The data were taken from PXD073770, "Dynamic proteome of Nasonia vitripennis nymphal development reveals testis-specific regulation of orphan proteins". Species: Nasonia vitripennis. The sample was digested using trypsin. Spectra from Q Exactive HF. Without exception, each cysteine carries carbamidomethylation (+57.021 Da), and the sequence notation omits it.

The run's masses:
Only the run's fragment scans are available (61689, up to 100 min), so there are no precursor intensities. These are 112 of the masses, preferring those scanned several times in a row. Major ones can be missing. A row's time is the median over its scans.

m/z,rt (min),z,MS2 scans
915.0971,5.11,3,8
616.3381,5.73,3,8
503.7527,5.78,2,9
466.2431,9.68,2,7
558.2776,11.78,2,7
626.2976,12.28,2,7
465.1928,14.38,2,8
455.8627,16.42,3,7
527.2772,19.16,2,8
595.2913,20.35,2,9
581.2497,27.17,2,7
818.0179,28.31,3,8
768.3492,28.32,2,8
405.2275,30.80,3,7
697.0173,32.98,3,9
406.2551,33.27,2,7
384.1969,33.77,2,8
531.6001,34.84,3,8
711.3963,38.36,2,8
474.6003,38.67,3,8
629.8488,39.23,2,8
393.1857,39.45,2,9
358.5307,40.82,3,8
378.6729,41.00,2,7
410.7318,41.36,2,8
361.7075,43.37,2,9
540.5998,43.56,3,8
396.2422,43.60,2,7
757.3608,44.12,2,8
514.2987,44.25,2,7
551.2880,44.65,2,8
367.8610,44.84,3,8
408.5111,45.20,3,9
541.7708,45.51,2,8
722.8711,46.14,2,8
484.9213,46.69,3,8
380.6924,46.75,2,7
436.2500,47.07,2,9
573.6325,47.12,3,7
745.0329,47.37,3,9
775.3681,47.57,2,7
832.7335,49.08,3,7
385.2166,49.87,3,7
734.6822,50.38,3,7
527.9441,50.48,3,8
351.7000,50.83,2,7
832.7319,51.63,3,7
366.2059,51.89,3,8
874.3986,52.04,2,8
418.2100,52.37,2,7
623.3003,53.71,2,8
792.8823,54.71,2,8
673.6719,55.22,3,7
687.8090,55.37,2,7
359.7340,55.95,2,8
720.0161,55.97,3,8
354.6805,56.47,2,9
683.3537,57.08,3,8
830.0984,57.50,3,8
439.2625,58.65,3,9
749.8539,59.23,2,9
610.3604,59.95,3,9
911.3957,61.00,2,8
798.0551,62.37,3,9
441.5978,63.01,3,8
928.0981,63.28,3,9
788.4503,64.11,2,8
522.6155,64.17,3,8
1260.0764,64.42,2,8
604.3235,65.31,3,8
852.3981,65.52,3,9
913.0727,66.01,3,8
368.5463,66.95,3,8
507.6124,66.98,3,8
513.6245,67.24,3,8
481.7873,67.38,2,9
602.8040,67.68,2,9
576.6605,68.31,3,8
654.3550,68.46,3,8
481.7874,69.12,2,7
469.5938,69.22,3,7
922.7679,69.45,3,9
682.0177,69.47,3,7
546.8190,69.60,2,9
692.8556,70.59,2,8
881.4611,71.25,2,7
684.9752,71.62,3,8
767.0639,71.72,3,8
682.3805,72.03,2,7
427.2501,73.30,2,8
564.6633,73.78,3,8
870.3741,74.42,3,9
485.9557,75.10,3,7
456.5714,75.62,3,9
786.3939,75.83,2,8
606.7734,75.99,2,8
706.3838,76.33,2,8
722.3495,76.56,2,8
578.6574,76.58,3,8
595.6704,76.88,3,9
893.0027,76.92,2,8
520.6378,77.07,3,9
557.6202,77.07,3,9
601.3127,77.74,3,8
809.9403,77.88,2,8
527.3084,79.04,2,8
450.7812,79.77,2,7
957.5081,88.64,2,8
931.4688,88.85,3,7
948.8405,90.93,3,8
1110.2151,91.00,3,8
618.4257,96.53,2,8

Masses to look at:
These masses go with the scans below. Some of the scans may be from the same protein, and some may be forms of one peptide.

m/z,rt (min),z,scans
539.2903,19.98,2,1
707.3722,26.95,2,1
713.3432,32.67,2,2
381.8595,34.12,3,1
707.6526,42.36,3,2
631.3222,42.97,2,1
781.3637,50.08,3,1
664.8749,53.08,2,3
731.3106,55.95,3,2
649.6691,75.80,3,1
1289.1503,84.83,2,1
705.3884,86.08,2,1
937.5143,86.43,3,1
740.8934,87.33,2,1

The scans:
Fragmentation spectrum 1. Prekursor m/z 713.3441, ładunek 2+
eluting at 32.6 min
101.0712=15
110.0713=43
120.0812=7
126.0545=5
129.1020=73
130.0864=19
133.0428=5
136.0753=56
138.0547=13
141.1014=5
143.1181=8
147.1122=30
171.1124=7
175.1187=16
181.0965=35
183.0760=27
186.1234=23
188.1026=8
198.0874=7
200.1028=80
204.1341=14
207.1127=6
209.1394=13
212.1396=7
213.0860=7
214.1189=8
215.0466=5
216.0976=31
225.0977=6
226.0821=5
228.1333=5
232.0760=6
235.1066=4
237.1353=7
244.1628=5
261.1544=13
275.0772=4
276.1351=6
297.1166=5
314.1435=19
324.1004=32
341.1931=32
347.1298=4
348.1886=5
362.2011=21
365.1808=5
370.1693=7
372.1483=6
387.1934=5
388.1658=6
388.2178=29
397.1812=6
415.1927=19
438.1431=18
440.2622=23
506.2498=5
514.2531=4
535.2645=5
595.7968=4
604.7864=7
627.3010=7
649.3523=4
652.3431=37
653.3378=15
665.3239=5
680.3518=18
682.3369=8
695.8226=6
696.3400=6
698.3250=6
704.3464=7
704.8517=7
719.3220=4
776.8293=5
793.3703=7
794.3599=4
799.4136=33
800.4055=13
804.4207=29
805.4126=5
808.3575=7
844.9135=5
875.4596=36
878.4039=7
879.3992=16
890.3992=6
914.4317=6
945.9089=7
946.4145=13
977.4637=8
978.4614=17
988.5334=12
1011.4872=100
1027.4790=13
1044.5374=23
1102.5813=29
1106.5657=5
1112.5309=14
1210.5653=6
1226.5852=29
Fragment matches:
* 147.1122 = y1 +K
* 204.1341 = y2 +G
* 341.1931 = y3 +H
* 440.2622 = y4 +V
* 652.3431 = y6 +PD
* 799.4136 = y7 +F
* 914.4317 = y8 +D
* 1011.4872 = y9 +P
* 506.2498 = y9(2+)
* 1112.5309 = y10 +T
* 1226.5852 = y11 +N
* 200.1028 = b2 +AQ
* 314.1435 = b3 +N
* 415.1927 = b4 +T
* 129.1020 = y1-18
* 130.0864 = y1-17
* 186.1234 = y2-18
* 604.7864 = y11-18(2+)
* 183.0760 = b2-17
* 297.1166 = b3-17
* 397.1812 = b4-18
* 704.3464 = prec-18(2+)
* 101.0712 = Imm-Q
* 110.0713 = Imm-H
* 120.0812 = Imm-F
* 704.8517 = prec-18(2+) iso1
Leading candidate: AQNTPDFPDVHGK
Assignment confidence: 0.99
Protein: PCI domain-containing protein (A0A7M7M1Y4)
Likely interfering peptide: YCNLASQNITNK/2 at m/z 713.34, with y2 261.1544, b2 324.1004, y3 362.2011, b3 438.1431, y7 804.4207, y8 875.4596, y10 1102.5813

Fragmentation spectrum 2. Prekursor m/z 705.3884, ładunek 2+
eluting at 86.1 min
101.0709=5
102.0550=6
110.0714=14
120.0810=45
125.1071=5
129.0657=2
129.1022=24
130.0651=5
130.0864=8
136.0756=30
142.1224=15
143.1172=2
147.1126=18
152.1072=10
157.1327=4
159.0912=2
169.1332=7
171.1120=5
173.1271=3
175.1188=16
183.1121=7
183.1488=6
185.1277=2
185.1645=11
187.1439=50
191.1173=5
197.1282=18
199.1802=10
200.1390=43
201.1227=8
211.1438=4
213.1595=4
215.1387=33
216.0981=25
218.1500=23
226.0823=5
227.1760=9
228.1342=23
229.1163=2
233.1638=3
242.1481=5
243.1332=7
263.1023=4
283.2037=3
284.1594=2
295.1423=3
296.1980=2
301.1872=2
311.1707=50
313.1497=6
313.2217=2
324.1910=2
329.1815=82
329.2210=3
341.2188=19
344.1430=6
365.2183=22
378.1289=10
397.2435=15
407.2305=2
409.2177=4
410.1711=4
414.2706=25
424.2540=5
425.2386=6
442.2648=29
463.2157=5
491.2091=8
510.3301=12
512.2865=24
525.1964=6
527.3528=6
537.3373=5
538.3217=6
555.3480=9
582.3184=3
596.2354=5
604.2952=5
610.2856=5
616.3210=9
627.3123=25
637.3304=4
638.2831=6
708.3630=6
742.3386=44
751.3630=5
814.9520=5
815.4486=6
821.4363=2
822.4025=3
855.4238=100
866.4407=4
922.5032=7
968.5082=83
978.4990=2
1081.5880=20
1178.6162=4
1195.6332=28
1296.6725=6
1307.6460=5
Fragment matches:
* 147.1126 = y1 +K
* 218.1500 = y2 +A
* 365.2183 = y3 +F
* 512.2865 = y4 +F
* 627.3123 = y5 +D
* 742.3386 = y6 +D
* 855.4238 = y7 +L
* 968.5082 = y8 +L
* 1081.5880 = y9 +L
* 1195.6332 = y10 +N
* 1296.6725 = y11 +T
* 215.1387 = b2 +LT
* 329.1815 = b3 +N
* 442.2648 = b4 +L
* 555.3480 = b5 +L
* 129.1022 = y1-18
* 130.0864 = y1-17
* 200.1390 = y2-18
* 201.1227 = y2-17
* 610.2856 = y5-17
* 1178.6162 = y10-17
* 197.1282 = b2-18
* 311.1707 = b3-18
* 424.2540 = b4-18
* 425.2386 = b4-17
* 537.3373 = b5-18
* 538.3217 = b5-17
* 187.1439 = a2
* 301.1872 = a3
* 414.2706 = a4
* 527.3528 = a5
* 199.1802 = int(LL-28)
* 216.0981 = int(TN)
* 227.1760 = int(LL)
* 228.1342 = int(NL)
* 229.1163 = int(LD)
* 263.1023 = int(DF)
* 295.1423 = int(FF)
* 341.2188 = int(NLL)
* 344.1430 = int(LDD)
* 378.1289 = int(DDF)
* 410.1711 = int(DFF)
* 491.2091 = int(LDDF)
* 525.1964 = int(DDFF)
* 120.0810 = Imm-F
Leading candidate: LTNLLLDDFFAK
Assignment confidence: 0.99
Protein: 6-phosphogluconate dehydrogenase, decarboxylating (100120510, A0A7M7GBH5)

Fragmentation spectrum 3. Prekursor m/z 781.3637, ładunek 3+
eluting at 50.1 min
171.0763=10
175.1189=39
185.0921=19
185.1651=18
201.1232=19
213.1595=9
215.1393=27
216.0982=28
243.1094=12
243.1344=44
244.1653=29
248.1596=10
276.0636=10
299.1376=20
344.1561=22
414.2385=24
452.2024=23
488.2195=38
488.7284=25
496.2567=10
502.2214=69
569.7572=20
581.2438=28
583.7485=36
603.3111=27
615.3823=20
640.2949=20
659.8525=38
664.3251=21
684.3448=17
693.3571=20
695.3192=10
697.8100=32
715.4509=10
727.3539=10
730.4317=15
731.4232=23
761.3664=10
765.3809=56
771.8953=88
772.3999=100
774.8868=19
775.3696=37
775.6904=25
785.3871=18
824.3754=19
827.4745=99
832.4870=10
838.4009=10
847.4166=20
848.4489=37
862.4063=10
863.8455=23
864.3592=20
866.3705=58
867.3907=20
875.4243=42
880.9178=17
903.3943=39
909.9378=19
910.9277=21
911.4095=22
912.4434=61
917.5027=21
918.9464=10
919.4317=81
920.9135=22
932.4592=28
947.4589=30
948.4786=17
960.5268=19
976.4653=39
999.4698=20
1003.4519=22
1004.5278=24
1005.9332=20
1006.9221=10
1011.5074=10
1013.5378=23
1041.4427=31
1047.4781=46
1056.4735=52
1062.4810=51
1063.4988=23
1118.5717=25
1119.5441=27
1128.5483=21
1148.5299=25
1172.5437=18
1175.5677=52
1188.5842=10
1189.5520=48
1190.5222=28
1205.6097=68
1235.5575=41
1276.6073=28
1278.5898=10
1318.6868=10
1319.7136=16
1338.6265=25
Fragment matches:
* 615.3823 = y6
* 947.4589 = y9 +CGD
* 1062.4810 = y10 +D
* 1175.5677 = y11 +L
* 1338.6265 = y12 +Y
* 824.3754 = y15(2+) +GDH
* 880.9178 = y16(2+) +L
* 581.2438 = b5
* 866.3705 = b8 +LGD
* 1003.4519 = b9 +H
* 502.2214 = b9(2+)
* 583.7485 = b10(2+) +Y
* 640.2949 = b11(2+) +L
* 697.8100 = b12(2+) +D
* 863.8455 = b15(2+) +CGD
* 1005.9332 = b18(2+) +LGN
* 1041.4427 = b19(2+) +A
Leading candidate: RGHDDLGDHYLDCGDLGNALK selected as M+1
Assignment confidence: 0.99
Protein: PCI domain-containing protein (A0A7M7M1Y4)

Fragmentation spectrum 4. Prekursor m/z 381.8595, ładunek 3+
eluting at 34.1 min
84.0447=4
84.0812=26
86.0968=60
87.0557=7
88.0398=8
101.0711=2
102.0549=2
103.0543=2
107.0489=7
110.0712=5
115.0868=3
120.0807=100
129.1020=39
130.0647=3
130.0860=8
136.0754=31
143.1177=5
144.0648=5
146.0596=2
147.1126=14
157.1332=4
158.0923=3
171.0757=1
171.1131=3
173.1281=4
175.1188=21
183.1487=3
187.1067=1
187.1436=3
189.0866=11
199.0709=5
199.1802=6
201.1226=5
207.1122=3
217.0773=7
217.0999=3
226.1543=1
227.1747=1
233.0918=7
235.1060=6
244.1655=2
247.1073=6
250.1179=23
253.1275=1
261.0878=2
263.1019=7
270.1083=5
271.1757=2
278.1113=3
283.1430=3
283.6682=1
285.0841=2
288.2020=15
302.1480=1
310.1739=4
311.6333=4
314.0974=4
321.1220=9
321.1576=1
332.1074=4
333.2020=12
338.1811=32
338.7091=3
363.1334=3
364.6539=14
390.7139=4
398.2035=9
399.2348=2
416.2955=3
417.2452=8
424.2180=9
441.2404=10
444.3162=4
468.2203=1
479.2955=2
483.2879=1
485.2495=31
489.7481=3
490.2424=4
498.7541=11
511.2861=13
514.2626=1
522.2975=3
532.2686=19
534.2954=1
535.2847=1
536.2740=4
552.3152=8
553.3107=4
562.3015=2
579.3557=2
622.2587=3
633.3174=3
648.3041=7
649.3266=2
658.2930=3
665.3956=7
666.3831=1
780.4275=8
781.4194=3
Fragment matches:
* 147.1126 = y1 +K
* 310.1739 = y2 +Y
* 424.2180 = y3 +N
* 552.3152 = y4 +K
* 665.3956 = y5 +L
* 333.2020 = y5(2+)
* 780.4275 = y6 +D
* 390.7139 = y6(2+)
* 441.2404 = y7(2+) +T
* 498.7541 = y8(2+) +D
* 263.1019 = b2 +FD
* 129.1020 = y1-18
* 130.0860 = y1-17
* 535.2847 = y4-17
* 489.7481 = y8-18(2+)
* 490.2424 = y8-17(2+)
* 235.1060 = a2
* 314.0974 = int(DTD-18)
* 332.1074 = int(DTD)
* 84.0812 = Imm-K-17
* 86.0968 = Imm-L/I
* 87.0557 = Imm-N
* 88.0398 = Imm-D
* 120.0807 = Imm-F
* 136.0754 = Imm-Y
Leading candidate: FDTDLKNYK
Assignment confidence: 0.99
Protein: PCI domain-containing protein (A0A7M7M1Y4)

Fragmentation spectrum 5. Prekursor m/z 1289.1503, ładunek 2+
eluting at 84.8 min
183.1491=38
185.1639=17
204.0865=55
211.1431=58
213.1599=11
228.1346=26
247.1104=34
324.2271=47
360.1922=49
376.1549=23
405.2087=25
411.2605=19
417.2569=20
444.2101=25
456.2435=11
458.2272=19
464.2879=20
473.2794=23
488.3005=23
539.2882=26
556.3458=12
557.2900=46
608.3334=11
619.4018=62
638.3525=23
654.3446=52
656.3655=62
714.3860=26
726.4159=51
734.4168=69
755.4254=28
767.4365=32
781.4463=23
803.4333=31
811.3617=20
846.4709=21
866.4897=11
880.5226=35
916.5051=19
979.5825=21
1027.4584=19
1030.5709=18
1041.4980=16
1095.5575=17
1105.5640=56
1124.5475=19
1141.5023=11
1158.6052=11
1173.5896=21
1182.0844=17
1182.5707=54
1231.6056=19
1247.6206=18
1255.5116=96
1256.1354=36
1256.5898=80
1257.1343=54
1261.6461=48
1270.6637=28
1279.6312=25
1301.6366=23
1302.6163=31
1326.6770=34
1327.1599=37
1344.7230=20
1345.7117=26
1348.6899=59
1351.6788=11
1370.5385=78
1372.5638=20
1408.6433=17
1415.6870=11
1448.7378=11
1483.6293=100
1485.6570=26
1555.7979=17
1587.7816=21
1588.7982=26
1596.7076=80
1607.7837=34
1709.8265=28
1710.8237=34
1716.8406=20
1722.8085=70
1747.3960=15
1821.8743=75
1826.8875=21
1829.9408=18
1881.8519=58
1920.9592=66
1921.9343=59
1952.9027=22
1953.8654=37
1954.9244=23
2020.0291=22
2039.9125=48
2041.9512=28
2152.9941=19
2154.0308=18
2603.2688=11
Fragment matches:
* 405.2087 = y3 +TER
* 811.3617 = y6 +YQD
* 1255.5116 = y11
* 1370.5385 = y12 +D
* 1483.6293 = y13 +I
* 1596.7076 = y14 +I
* 1709.8265 = y15 +I
* 1881.8519 = y17 +GD
* 1952.9027 = y18 +A
* 2039.9125 = y19 +S
* 2152.9941 = y20 +L
* 1182.0844 = y22(2+) +PL
* 1231.6056 = y23(2+) +V
* 213.1599 = b2 +LV
* 866.4897 = b9
* 979.5825 = b10 +I
* 1124.5475 = y21-18(2+)
* 2154.0308 = b21-17
* 185.1639 = a2
* 1279.6312 = prec-17(2+)
* 324.2271 = int(PLL)
* 411.2605 = int(PLLS)
* 1710.8237 = y15 iso1
Leading candidate: LVPLLSAGDIIIDGGNSEYQDTER selected as M+2
Assignment confidence: 0.99
Protein: 6-phosphogluconate dehydrogenase, decarboxylating (100120510, A0A7M7GBH5)

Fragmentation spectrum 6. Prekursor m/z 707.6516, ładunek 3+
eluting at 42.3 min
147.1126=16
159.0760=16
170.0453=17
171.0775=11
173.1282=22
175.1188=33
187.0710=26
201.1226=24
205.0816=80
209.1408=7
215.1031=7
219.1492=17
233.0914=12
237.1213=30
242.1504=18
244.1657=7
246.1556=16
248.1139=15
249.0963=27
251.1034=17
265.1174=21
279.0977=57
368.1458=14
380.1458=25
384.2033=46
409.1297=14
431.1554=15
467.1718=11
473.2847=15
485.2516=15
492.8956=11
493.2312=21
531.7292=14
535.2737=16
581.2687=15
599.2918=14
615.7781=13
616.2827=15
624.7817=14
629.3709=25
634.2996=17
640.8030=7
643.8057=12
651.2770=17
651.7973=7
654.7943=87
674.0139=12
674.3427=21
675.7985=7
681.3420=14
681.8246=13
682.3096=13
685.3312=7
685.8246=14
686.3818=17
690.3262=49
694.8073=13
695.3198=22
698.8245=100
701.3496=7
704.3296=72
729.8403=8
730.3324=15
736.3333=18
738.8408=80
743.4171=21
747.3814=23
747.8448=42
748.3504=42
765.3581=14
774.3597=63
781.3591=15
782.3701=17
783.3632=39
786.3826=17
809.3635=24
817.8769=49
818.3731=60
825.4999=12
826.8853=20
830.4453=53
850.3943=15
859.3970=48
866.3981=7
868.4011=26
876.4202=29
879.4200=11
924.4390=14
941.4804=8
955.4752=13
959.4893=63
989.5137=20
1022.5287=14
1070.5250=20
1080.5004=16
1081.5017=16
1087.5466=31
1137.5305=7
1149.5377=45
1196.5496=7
Fragment matches:
* 205.0816 = y2 +DA
* 368.1458 = y3 +Y
* 384.2033 = b3 +FVH
* 485.2516 = b4 +T
* 599.2918 = b5 +N
* 1080.5004 = b9
* 1137.5305 = b10 +G
* 654.7943 = b12(2+) +GN
* 704.3296 = b13(2+) +V
* 747.8448 = b14(2+) +S
* 783.3632 = b15(2+) +A
* 826.8853 = b16(2+) +S
* 187.0710 = y2-18
* 868.4011 = b7-18
* 695.3198 = b13-18(2+)
* 738.8408 = b14-18(2+)
* 774.3597 = b15-18(2+)
* 817.8769 = b16-18(2+)
* 818.3731 = b16-17(2+)
* 219.1492 = a2
* 380.1458 = int(TYD)
* 748.3504 = b14(2+) iso1
* 1081.5017 = b9 iso1
Leading candidate: FVHTNWTGHGGNVSASTYDA
Assignment confidence: 0.99
Protein: 6-phosphogluconate dehydrogenase, decarboxylating (100120510, A0A7M7GBH5)

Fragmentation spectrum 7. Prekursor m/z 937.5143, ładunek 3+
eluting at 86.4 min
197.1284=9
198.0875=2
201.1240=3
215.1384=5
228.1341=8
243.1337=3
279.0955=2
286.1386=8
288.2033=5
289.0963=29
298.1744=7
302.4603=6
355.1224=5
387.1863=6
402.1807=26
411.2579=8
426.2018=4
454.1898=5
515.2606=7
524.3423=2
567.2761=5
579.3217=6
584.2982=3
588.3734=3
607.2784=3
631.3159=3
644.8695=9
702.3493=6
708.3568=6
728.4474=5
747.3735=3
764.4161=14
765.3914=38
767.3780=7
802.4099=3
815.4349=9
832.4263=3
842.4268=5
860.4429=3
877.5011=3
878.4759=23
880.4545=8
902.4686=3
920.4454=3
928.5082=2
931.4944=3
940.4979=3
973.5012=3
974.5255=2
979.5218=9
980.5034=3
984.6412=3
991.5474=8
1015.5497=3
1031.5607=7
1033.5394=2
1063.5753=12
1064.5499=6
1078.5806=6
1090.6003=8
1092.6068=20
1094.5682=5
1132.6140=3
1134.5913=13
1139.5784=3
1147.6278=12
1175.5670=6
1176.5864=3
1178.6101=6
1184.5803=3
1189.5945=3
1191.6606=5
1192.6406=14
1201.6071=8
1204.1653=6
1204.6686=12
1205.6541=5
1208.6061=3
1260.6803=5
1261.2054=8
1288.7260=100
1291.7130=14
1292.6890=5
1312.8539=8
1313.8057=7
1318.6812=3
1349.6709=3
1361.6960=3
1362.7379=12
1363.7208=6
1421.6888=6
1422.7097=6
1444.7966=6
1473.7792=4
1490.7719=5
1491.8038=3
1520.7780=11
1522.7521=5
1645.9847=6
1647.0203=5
Fragment matches:
* 579.3217 = y5
* 708.3568 = y6 +E
* 765.3914 = y7 +G
* 878.4759 = y8 +I
* 991.5474 = y9 +L
* 1092.6068 = y10 +T
* 1191.6606 = y11 +V
* 1288.7260 = y12 +P
* 644.8695 = y12(2+)
* 1444.7966 = y14 +GV
* 631.3159 = b6
* 702.3493 = b7 +A
* 815.4349 = b8 +I
* 902.4686 = b9 +S
* 973.5012 = b10 +A
* 1201.6071 = b12 +LD
* 1421.6888 = b14 +YG
* 1520.7780 = b15 +V
* 747.3735 = y7-18
* 860.4429 = y8-18
* 974.5255 = y9-17
* 198.0875 = b3-18
* 1184.5803 = b12-17
* 298.1744 = int(PVT)
* 387.1863 = int(SALD)
* 411.2579 = int(PVTL)
* 524.3423 = int(PVTLI)
Leading candidate: GTGKWTAISALDYGVPVTLIGESVFAR selected as M+2
Assignment confidence: 0.90
Protein: 6-phosphogluconate dehydrogenase, decarboxylating (100120510, A0A7M7GBH5)

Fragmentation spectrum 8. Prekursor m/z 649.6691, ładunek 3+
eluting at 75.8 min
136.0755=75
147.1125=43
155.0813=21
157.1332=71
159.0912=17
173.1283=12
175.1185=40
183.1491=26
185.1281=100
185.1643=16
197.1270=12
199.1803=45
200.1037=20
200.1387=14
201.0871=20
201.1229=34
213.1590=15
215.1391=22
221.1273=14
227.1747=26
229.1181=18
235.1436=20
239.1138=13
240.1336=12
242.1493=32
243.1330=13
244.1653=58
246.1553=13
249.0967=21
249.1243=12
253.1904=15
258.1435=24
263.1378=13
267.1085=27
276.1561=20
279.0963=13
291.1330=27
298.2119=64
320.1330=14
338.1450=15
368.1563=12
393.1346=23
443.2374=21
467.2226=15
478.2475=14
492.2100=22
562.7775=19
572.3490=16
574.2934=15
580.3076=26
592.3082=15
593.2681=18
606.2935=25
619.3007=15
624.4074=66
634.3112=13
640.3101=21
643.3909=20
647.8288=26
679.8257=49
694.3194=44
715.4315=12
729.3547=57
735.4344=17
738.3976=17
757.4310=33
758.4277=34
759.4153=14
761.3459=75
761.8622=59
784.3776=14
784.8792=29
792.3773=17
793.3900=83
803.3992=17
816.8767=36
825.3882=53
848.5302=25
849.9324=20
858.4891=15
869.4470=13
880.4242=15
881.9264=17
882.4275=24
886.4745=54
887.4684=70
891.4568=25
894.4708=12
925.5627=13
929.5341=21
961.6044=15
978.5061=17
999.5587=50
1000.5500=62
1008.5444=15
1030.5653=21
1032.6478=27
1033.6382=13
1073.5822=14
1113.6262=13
Fragment matches:
* 175.1185 = y1 +R
* 562.7775 = y9(2+)
* 606.2935 = y10(2+) +S
* 679.8257 = y11(2+) +F
* 825.3882 = y13(2+) +QY
* 881.9264 = y14(2+) +I
* 185.1281 = b2 +AL
* 298.2119 = b3 +I
* 574.2934 = y10-64(2+)
* 647.8288 = y11-64(2+)
* 793.3900 = y13-64(2+)
* 816.8767 = y13-17(2+)
* 849.9324 = y14-64(2+)
* 157.1332 = a2
* 136.0755 = Imm-Y
* 882.4275 = y14(2+) iso1
Leading candidate: ALIQYFSPYLSADM(ox)RR
Assignment confidence: 0.90
Protein: PCI domain-containing protein (A0A7M7M1Y4)
Likely interfering peptide: THEVIPDVIDTVPPAIVK/3 at m/z 648.37, with y1 147.1125, b2 239.1138, b3 368.1563, b4 467.2226, b5 580.3076, y6 624.4074, b8 891.4568

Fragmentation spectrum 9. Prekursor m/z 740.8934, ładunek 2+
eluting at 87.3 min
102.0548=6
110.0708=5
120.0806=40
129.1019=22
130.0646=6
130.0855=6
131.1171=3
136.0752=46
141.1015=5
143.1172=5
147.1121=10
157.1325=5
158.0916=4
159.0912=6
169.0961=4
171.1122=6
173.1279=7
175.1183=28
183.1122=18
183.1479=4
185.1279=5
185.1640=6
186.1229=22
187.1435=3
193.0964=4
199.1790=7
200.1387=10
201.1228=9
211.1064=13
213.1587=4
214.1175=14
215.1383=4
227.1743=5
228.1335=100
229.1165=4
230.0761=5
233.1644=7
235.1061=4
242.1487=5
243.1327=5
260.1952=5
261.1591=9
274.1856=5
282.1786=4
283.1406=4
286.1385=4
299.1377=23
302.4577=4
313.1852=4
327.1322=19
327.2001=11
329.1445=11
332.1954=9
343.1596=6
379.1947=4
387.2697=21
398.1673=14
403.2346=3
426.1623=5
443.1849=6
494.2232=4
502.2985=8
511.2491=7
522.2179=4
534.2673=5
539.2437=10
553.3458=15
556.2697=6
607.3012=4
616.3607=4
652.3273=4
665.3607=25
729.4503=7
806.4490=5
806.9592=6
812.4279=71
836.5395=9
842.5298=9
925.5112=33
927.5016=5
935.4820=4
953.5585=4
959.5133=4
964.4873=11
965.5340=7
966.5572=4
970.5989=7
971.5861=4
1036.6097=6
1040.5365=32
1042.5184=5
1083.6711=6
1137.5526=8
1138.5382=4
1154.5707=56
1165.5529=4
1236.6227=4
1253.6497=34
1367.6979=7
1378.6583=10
Fragment matches:
* 175.1183 = y1 +R
* 274.1856 = y2 +V
* 387.2697 = y3 +L
* 502.2985 = y4 +D
* 665.3607 = y5 +Y
* 812.4279 = y6 +F
* 925.5112 = y7 +I
* 1040.5365 = y8 +D
* 1154.5707 = y9 +N
* 1253.6497 = y10 +V
* 1367.6979 = y11 +N
* 228.1335 = b2 +IN
* 327.2001 = b3 +V
* 556.2697 = b5 +ND
* 158.0916 = y1-17
* 1137.5526 = y9-17
* 1236.6227 = y10-17
* 211.1064 = b2-17
* 539.2437 = b5-17
* 652.3273 = b6-17
* 200.1387 = a2
* 185.1640 = int(LV-28)
* 186.1229 = int(NV-28)
* 201.1228 = int(DI-28)
* 213.1587 = int(LV)
* 214.1175 = int(NV)
* 229.1165 = int(DI)
* 230.0761 = int(ND)
* 233.1644 = int(IF-28)
* 261.1591 = int(IF)
* 329.1445 = int(VND)
* 343.1596 = int(NDI)
* 426.1623 = int(FYD)
* 443.1849 = int(NVND)
* 120.0806 = Imm-F
* 136.0752 = Imm-Y
Leading candidate: INVNDIFYDLVR
Assignment confidence: 0.99
Protein: small monomeric GTPase (100117170, A0A7M7J3L5)
Likely interfering peptide: YYALQILEQVIK/2 at m/z 740.92, with y1 147.1121, y2 260.1952, b2 327.1322, b3 398.1673, y5 616.3607, y6 729.4503, y7 842.5298, y9 1083.6711

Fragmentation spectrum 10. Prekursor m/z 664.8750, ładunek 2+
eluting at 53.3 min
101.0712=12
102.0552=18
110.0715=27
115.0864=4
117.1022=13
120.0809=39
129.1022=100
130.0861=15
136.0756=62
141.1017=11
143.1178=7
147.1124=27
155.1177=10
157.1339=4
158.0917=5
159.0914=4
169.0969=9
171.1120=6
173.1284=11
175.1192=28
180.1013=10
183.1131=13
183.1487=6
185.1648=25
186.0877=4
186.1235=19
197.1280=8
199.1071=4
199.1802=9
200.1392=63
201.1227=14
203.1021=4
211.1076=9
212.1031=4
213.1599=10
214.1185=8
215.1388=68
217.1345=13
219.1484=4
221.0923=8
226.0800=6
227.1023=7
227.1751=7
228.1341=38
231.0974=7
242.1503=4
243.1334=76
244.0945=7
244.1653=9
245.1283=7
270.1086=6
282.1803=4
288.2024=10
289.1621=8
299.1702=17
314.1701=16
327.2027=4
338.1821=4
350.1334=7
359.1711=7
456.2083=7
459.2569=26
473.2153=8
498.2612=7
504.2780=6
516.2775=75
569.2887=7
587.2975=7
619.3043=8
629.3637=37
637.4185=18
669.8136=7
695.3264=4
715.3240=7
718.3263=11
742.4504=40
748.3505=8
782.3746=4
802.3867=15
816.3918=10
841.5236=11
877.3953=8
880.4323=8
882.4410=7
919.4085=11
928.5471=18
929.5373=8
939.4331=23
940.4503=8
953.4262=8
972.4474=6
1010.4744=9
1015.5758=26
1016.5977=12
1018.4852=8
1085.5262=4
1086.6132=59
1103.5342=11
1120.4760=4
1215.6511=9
Fragment matches:
* 147.1124 = y1 +K
* 459.2569 = y4 +PNT
* 516.2775 = y5 +G
* 629.3637 = y6 +L
* 742.4504 = y7 +L
* 841.5236 = y8 +V
* 928.5471 = y9 +S
* 1015.5758 = y10 +S
* 1086.6132 = y11 +A
* 1215.6511 = y12 +E
* 243.1334 = b2 +IE
* 314.1701 = b3 +A
* 587.2975 = b6 +SSV
* 129.1022 = y1-18
* 130.0861 = y1-17
* 498.2612 = y5-18
* 569.2887 = b6-18
* 215.1388 = a2
* 102.0552 = Imm-E
Leading candidate: IEASSVLLGPNTK
Assignment confidence: 0.99
Protein: 6-phosphogluconate dehydrogenase, decarboxylating (100120510, A0A7M7GBH5)

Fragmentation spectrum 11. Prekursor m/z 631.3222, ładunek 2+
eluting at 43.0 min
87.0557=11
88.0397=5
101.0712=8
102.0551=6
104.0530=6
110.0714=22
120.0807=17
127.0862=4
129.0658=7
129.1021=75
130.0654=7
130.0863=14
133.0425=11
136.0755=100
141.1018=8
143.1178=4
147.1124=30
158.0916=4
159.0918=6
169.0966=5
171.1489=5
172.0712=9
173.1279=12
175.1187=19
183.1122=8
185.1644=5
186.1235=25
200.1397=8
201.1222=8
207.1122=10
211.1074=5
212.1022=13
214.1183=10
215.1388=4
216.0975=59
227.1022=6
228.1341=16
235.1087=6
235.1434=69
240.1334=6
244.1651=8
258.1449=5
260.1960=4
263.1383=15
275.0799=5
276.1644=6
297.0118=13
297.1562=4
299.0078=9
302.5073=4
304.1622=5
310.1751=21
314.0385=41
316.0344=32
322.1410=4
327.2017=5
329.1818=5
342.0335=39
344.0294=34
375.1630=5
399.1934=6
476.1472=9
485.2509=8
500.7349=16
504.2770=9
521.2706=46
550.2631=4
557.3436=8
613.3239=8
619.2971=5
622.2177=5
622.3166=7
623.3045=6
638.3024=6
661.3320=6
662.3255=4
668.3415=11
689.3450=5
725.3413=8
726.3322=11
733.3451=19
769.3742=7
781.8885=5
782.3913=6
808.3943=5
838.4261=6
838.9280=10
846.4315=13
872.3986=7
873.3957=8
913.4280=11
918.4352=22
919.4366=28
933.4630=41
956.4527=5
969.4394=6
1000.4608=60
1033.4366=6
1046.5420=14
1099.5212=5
Fragment matches:
* 175.1187 = y1 +R
* 304.1622 = y2 +E
* 504.2770 = y4 +SI
* 733.3451 = y6 +ND
* 846.4315 = y7 +I
* 933.4630 = y8 +S
* 1046.5420 = y9 +I
* 216.0975 = b2 +TN
* 329.1818 = b3 +I
* 158.0916 = y1-17
* 622.3166 = prec-18(2+)
* 87.0557 = Imm-N
* 88.0397 = Imm-D
* 102.0551 = Imm-E
Leading candidate: TNISINDSIER
Assignment confidence: 0.90
Protein: Ubiquitin-like domain-containing protein (100679392, A0A7M7H971)
Likely interfering peptide: YVSGSFHYFR/2 at m/z 631.80, with b2 263.1383, y3 485.2509, y5 769.3742, y7 913.4280, y8 1000.4608

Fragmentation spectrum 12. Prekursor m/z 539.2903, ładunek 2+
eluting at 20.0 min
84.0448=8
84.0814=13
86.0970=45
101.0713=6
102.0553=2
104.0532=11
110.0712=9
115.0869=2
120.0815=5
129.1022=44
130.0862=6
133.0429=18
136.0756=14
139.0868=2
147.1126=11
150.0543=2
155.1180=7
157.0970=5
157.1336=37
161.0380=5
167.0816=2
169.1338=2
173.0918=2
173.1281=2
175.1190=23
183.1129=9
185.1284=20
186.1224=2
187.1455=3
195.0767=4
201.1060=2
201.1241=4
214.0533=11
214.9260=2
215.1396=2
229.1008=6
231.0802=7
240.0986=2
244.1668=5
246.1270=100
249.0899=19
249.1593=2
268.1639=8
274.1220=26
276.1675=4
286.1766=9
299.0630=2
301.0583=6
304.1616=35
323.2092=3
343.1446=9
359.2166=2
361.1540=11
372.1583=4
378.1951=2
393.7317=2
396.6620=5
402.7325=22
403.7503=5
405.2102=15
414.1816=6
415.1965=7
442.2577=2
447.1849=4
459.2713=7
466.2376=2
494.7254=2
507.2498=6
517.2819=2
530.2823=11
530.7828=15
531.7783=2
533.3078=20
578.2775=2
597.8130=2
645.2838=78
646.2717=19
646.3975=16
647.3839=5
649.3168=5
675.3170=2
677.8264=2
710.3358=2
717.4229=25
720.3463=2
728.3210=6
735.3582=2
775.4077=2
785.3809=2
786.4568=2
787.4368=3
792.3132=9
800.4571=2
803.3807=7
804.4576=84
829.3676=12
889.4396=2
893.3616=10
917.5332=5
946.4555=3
Fragment matches:
* 175.1190 = y1 +R
* 304.1616 = y2 +E
* 405.2102 = y3 +T
* 533.3078 = y4 +K
* 717.4229 = y6 +AL
* 359.2166 = y6(2+)
* 804.4576 = y7 +S
* 402.7325 = y7(2+)
* 917.5332 = y8 +L
* 459.2713 = y8(2+)
* 274.1220 = b2 +CL
* 361.1540 = b3 +S
* 787.4368 = y7-17
* 393.7317 = y7-18(2+)
* 343.1446 = b3-18
* 414.1816 = b4-18
* 133.0429 = a1
* 246.1270 = a2
* 530.2823 = prec-18(2+)
* 157.1336 = int(AL-28)
* 173.1281 = int(LS-28)
* 183.1129 = int(LS-18)
* 185.1284 = int(AL)
* 201.1241 = int(LS)
* 84.0448 = Imm-E-18
* 84.0814 = Imm-K-17
* 86.0970 = Imm-L/I
* 102.0553 = Imm-E
Leading candidate: CLSALKTER
Assignment confidence: 0.99
Protein: 6-phosphogluconate dehydrogenase, decarboxylating (100120510, A0A7M7GBH5)

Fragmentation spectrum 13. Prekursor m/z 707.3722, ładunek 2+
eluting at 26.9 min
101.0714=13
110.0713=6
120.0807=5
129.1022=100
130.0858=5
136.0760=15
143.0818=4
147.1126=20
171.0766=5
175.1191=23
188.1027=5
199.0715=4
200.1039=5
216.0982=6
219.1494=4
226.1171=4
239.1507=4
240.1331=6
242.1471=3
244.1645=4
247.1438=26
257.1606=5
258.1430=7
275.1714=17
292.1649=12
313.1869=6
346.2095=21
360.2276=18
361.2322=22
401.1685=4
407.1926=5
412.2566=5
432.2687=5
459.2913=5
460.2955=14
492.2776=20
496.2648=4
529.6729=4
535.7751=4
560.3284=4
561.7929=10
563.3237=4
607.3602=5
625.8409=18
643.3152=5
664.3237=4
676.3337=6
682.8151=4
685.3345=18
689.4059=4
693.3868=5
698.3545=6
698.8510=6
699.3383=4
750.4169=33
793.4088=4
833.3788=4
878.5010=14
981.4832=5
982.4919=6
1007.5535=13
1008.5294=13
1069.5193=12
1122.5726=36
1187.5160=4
Fragment matches:
* 175.1191 = y1 +R
* 693.3868 = y5
* 750.4169 = y6 +G
* 878.5010 = y7 +K
* 1007.5535 = y8 +E
* 1122.5726 = y9 +D
* 561.7929 = y9(2+)
* 625.8409 = y10(2+) +K
* 292.1649 = b2 +YK
* 407.1926 = b3 +D
* 664.3237 = b5 +EK
* 698.8510 = prec-17(2+)
* 136.0760 = Imm-Y
Leading candidate: YKDEKGYLLER
Assignment confidence: 0.99
Protein: 6-phosphogluconate dehydrogenase, decarboxylating (100120510, A0A7M7GBH5)

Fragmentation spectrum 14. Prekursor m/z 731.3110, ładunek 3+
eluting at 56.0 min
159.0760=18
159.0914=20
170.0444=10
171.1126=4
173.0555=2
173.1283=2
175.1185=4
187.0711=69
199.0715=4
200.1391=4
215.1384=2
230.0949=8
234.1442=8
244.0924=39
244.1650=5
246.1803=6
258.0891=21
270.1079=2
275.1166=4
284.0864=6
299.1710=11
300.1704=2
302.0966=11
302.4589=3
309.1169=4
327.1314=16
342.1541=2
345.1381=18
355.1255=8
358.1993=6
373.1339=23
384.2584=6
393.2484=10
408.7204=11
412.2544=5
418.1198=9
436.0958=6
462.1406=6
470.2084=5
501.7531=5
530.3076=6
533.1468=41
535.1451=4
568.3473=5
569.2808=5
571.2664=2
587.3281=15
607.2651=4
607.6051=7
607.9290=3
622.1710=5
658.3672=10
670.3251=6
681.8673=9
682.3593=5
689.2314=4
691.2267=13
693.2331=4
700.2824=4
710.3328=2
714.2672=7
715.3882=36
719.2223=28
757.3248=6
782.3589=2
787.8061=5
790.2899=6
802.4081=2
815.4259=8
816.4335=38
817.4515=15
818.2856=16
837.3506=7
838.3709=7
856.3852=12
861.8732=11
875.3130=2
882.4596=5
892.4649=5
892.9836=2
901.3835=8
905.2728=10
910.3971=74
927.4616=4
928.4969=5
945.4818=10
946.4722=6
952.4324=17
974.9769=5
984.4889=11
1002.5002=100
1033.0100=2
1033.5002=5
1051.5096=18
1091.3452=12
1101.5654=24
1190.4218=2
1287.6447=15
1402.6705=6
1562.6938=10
Fragment matches:
* 246.1803 = y2 +VK
* 393.2484 = y3 +F
* 530.3076 = y4 +H
* 587.3281 = y5 +G
* 658.3672 = y6 +A
* 715.3882 = y7 +G
* 358.1993 = y7(2+)
* 816.4335 = y8 +T
* 408.7204 = y8(2+)
* 945.4818 = y9 +E
* 1002.5002 = y10 +G
* 501.7531 = y10(2+)
* 1101.5654 = y11 +V
* 1287.6447 = y12 +W
* 1402.6705 = y13 +D
* 1562.6938 = y14 +C
* 861.8732 = y15(2+) +C
* 910.3971 = y16(2+) +P
* 187.0711 = b2 +AD
* 244.0924 = b3 +G
* 373.1339 = b4 +E
* 905.2728 = b8
* 1091.3452 = b9 +W
* 1190.4218 = b10 +V
* 927.4616 = y9-18
* 984.4889 = y10-18
* 901.3835 = y16-18(2+)
* 355.1255 = b4-18
* 159.0760 = a2
* 345.1381 = a4
* 173.0555 = int(DG)
* 230.0949 = int(PC-28)
* 258.0891 = int(PC)
* 284.0864 = int(DGE-18)
* 302.0966 = int(DGE)
* 342.1541 = int(GHF)
* 418.1198 = int(PCC)
* 436.0958 = int(CCD)
* 462.1406 = int(CDW)
* 533.1468 = int(PCCD)
* 622.1710 = int(CCDW)
* 719.2223 = int(PCCDW)
* 159.0914 = Imm-W
Leading candidate: ADGEPCCDWVGETGAGHFVK
Assignment confidence: 0.99
Protein: 6-phosphogluconate dehydrogenase, decarboxylating (100120510, A0A7M7GBH5)

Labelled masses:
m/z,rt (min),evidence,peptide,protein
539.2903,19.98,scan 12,CLSALKTER,"6-phosphogluconate dehydrogenase, decarboxylating (A0A7M7GBH5)"
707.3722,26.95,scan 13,YKDEKGYLLER,"6-phosphogluconate dehydrogenase, decarboxylating (A0A7M7GBH5)"
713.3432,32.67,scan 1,AQNTPDFPDVHGK,PCI domain-containing protein (A0A7M7M1Y4)
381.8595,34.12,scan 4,FDTDLKNYK,PCI domain-containing protein (A0A7M7M1Y4)
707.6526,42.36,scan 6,FVHTNWTGHGGNVSASTYDA,"6-phosphogluconate dehydrogenase, decarboxylating (A0A7M7GBH5)"
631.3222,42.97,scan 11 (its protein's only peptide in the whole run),TNISINDSIER,Ubiquitin-like domain-containing protein (A0A7M7H971) (rests on one peptide)
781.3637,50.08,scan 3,RGHDDLGDHYLDCGDLGNALK selected as M+1,PCI domain-containing protein (A0A7M7M1Y4)
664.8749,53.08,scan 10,IEASSVLLGPNTK,"6-phosphogluconate dehydrogenase, decarboxylating (A0A7M7GBH5)"
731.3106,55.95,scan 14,ADGEPCCDWVGETGAGHFVK,"6-phosphogluconate dehydrogenase, decarboxylating (A0A7M7GBH5)"
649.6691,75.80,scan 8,ALIQYFSPYLSADM(ox)RR,PCI domain-containing protein (A0A7M7M1Y4)
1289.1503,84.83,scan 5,LVPLLSAGDIIIDGGNSEYQDTER selected as M+2,"6-phosphogluconate dehydrogenase, decarboxylating (A0A7M7GBH5)"
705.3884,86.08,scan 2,LTNLLLDDFFAK,"6-phosphogluconate dehydrogenase, decarboxylating (A0A7M7GBH5)"
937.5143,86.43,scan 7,GTGKWTAISALDYGVPVTLIGESVFAR selected as M+2,"6-phosphogluconate dehydrogenase, decarboxylating (A0A7M7GBH5)"
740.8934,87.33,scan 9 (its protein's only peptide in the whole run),INVNDIFYDLVR,small monomeric GTPase (A0A7M7J3L5) (rests on one peptide)

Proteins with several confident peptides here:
- Scans 1, 3, 4 and 8: 4 peptides of PCI domain-containing protein (A0A7M7M1Y4). These scans cover residues 136-144, 154-174, 216-228 and 362-377 of its 481 residues.
- Scans 2, 5, 6, 7, 10, 12, 13 and 14: 8 peptides of 6-phosphogluconate dehydrogenase, decarboxylating (100120510, A0A7M7GBH5). These scans cover residues 90-113, 166-185, 243-253, 262-310, 385-396 and 463-482 of its 482 residues.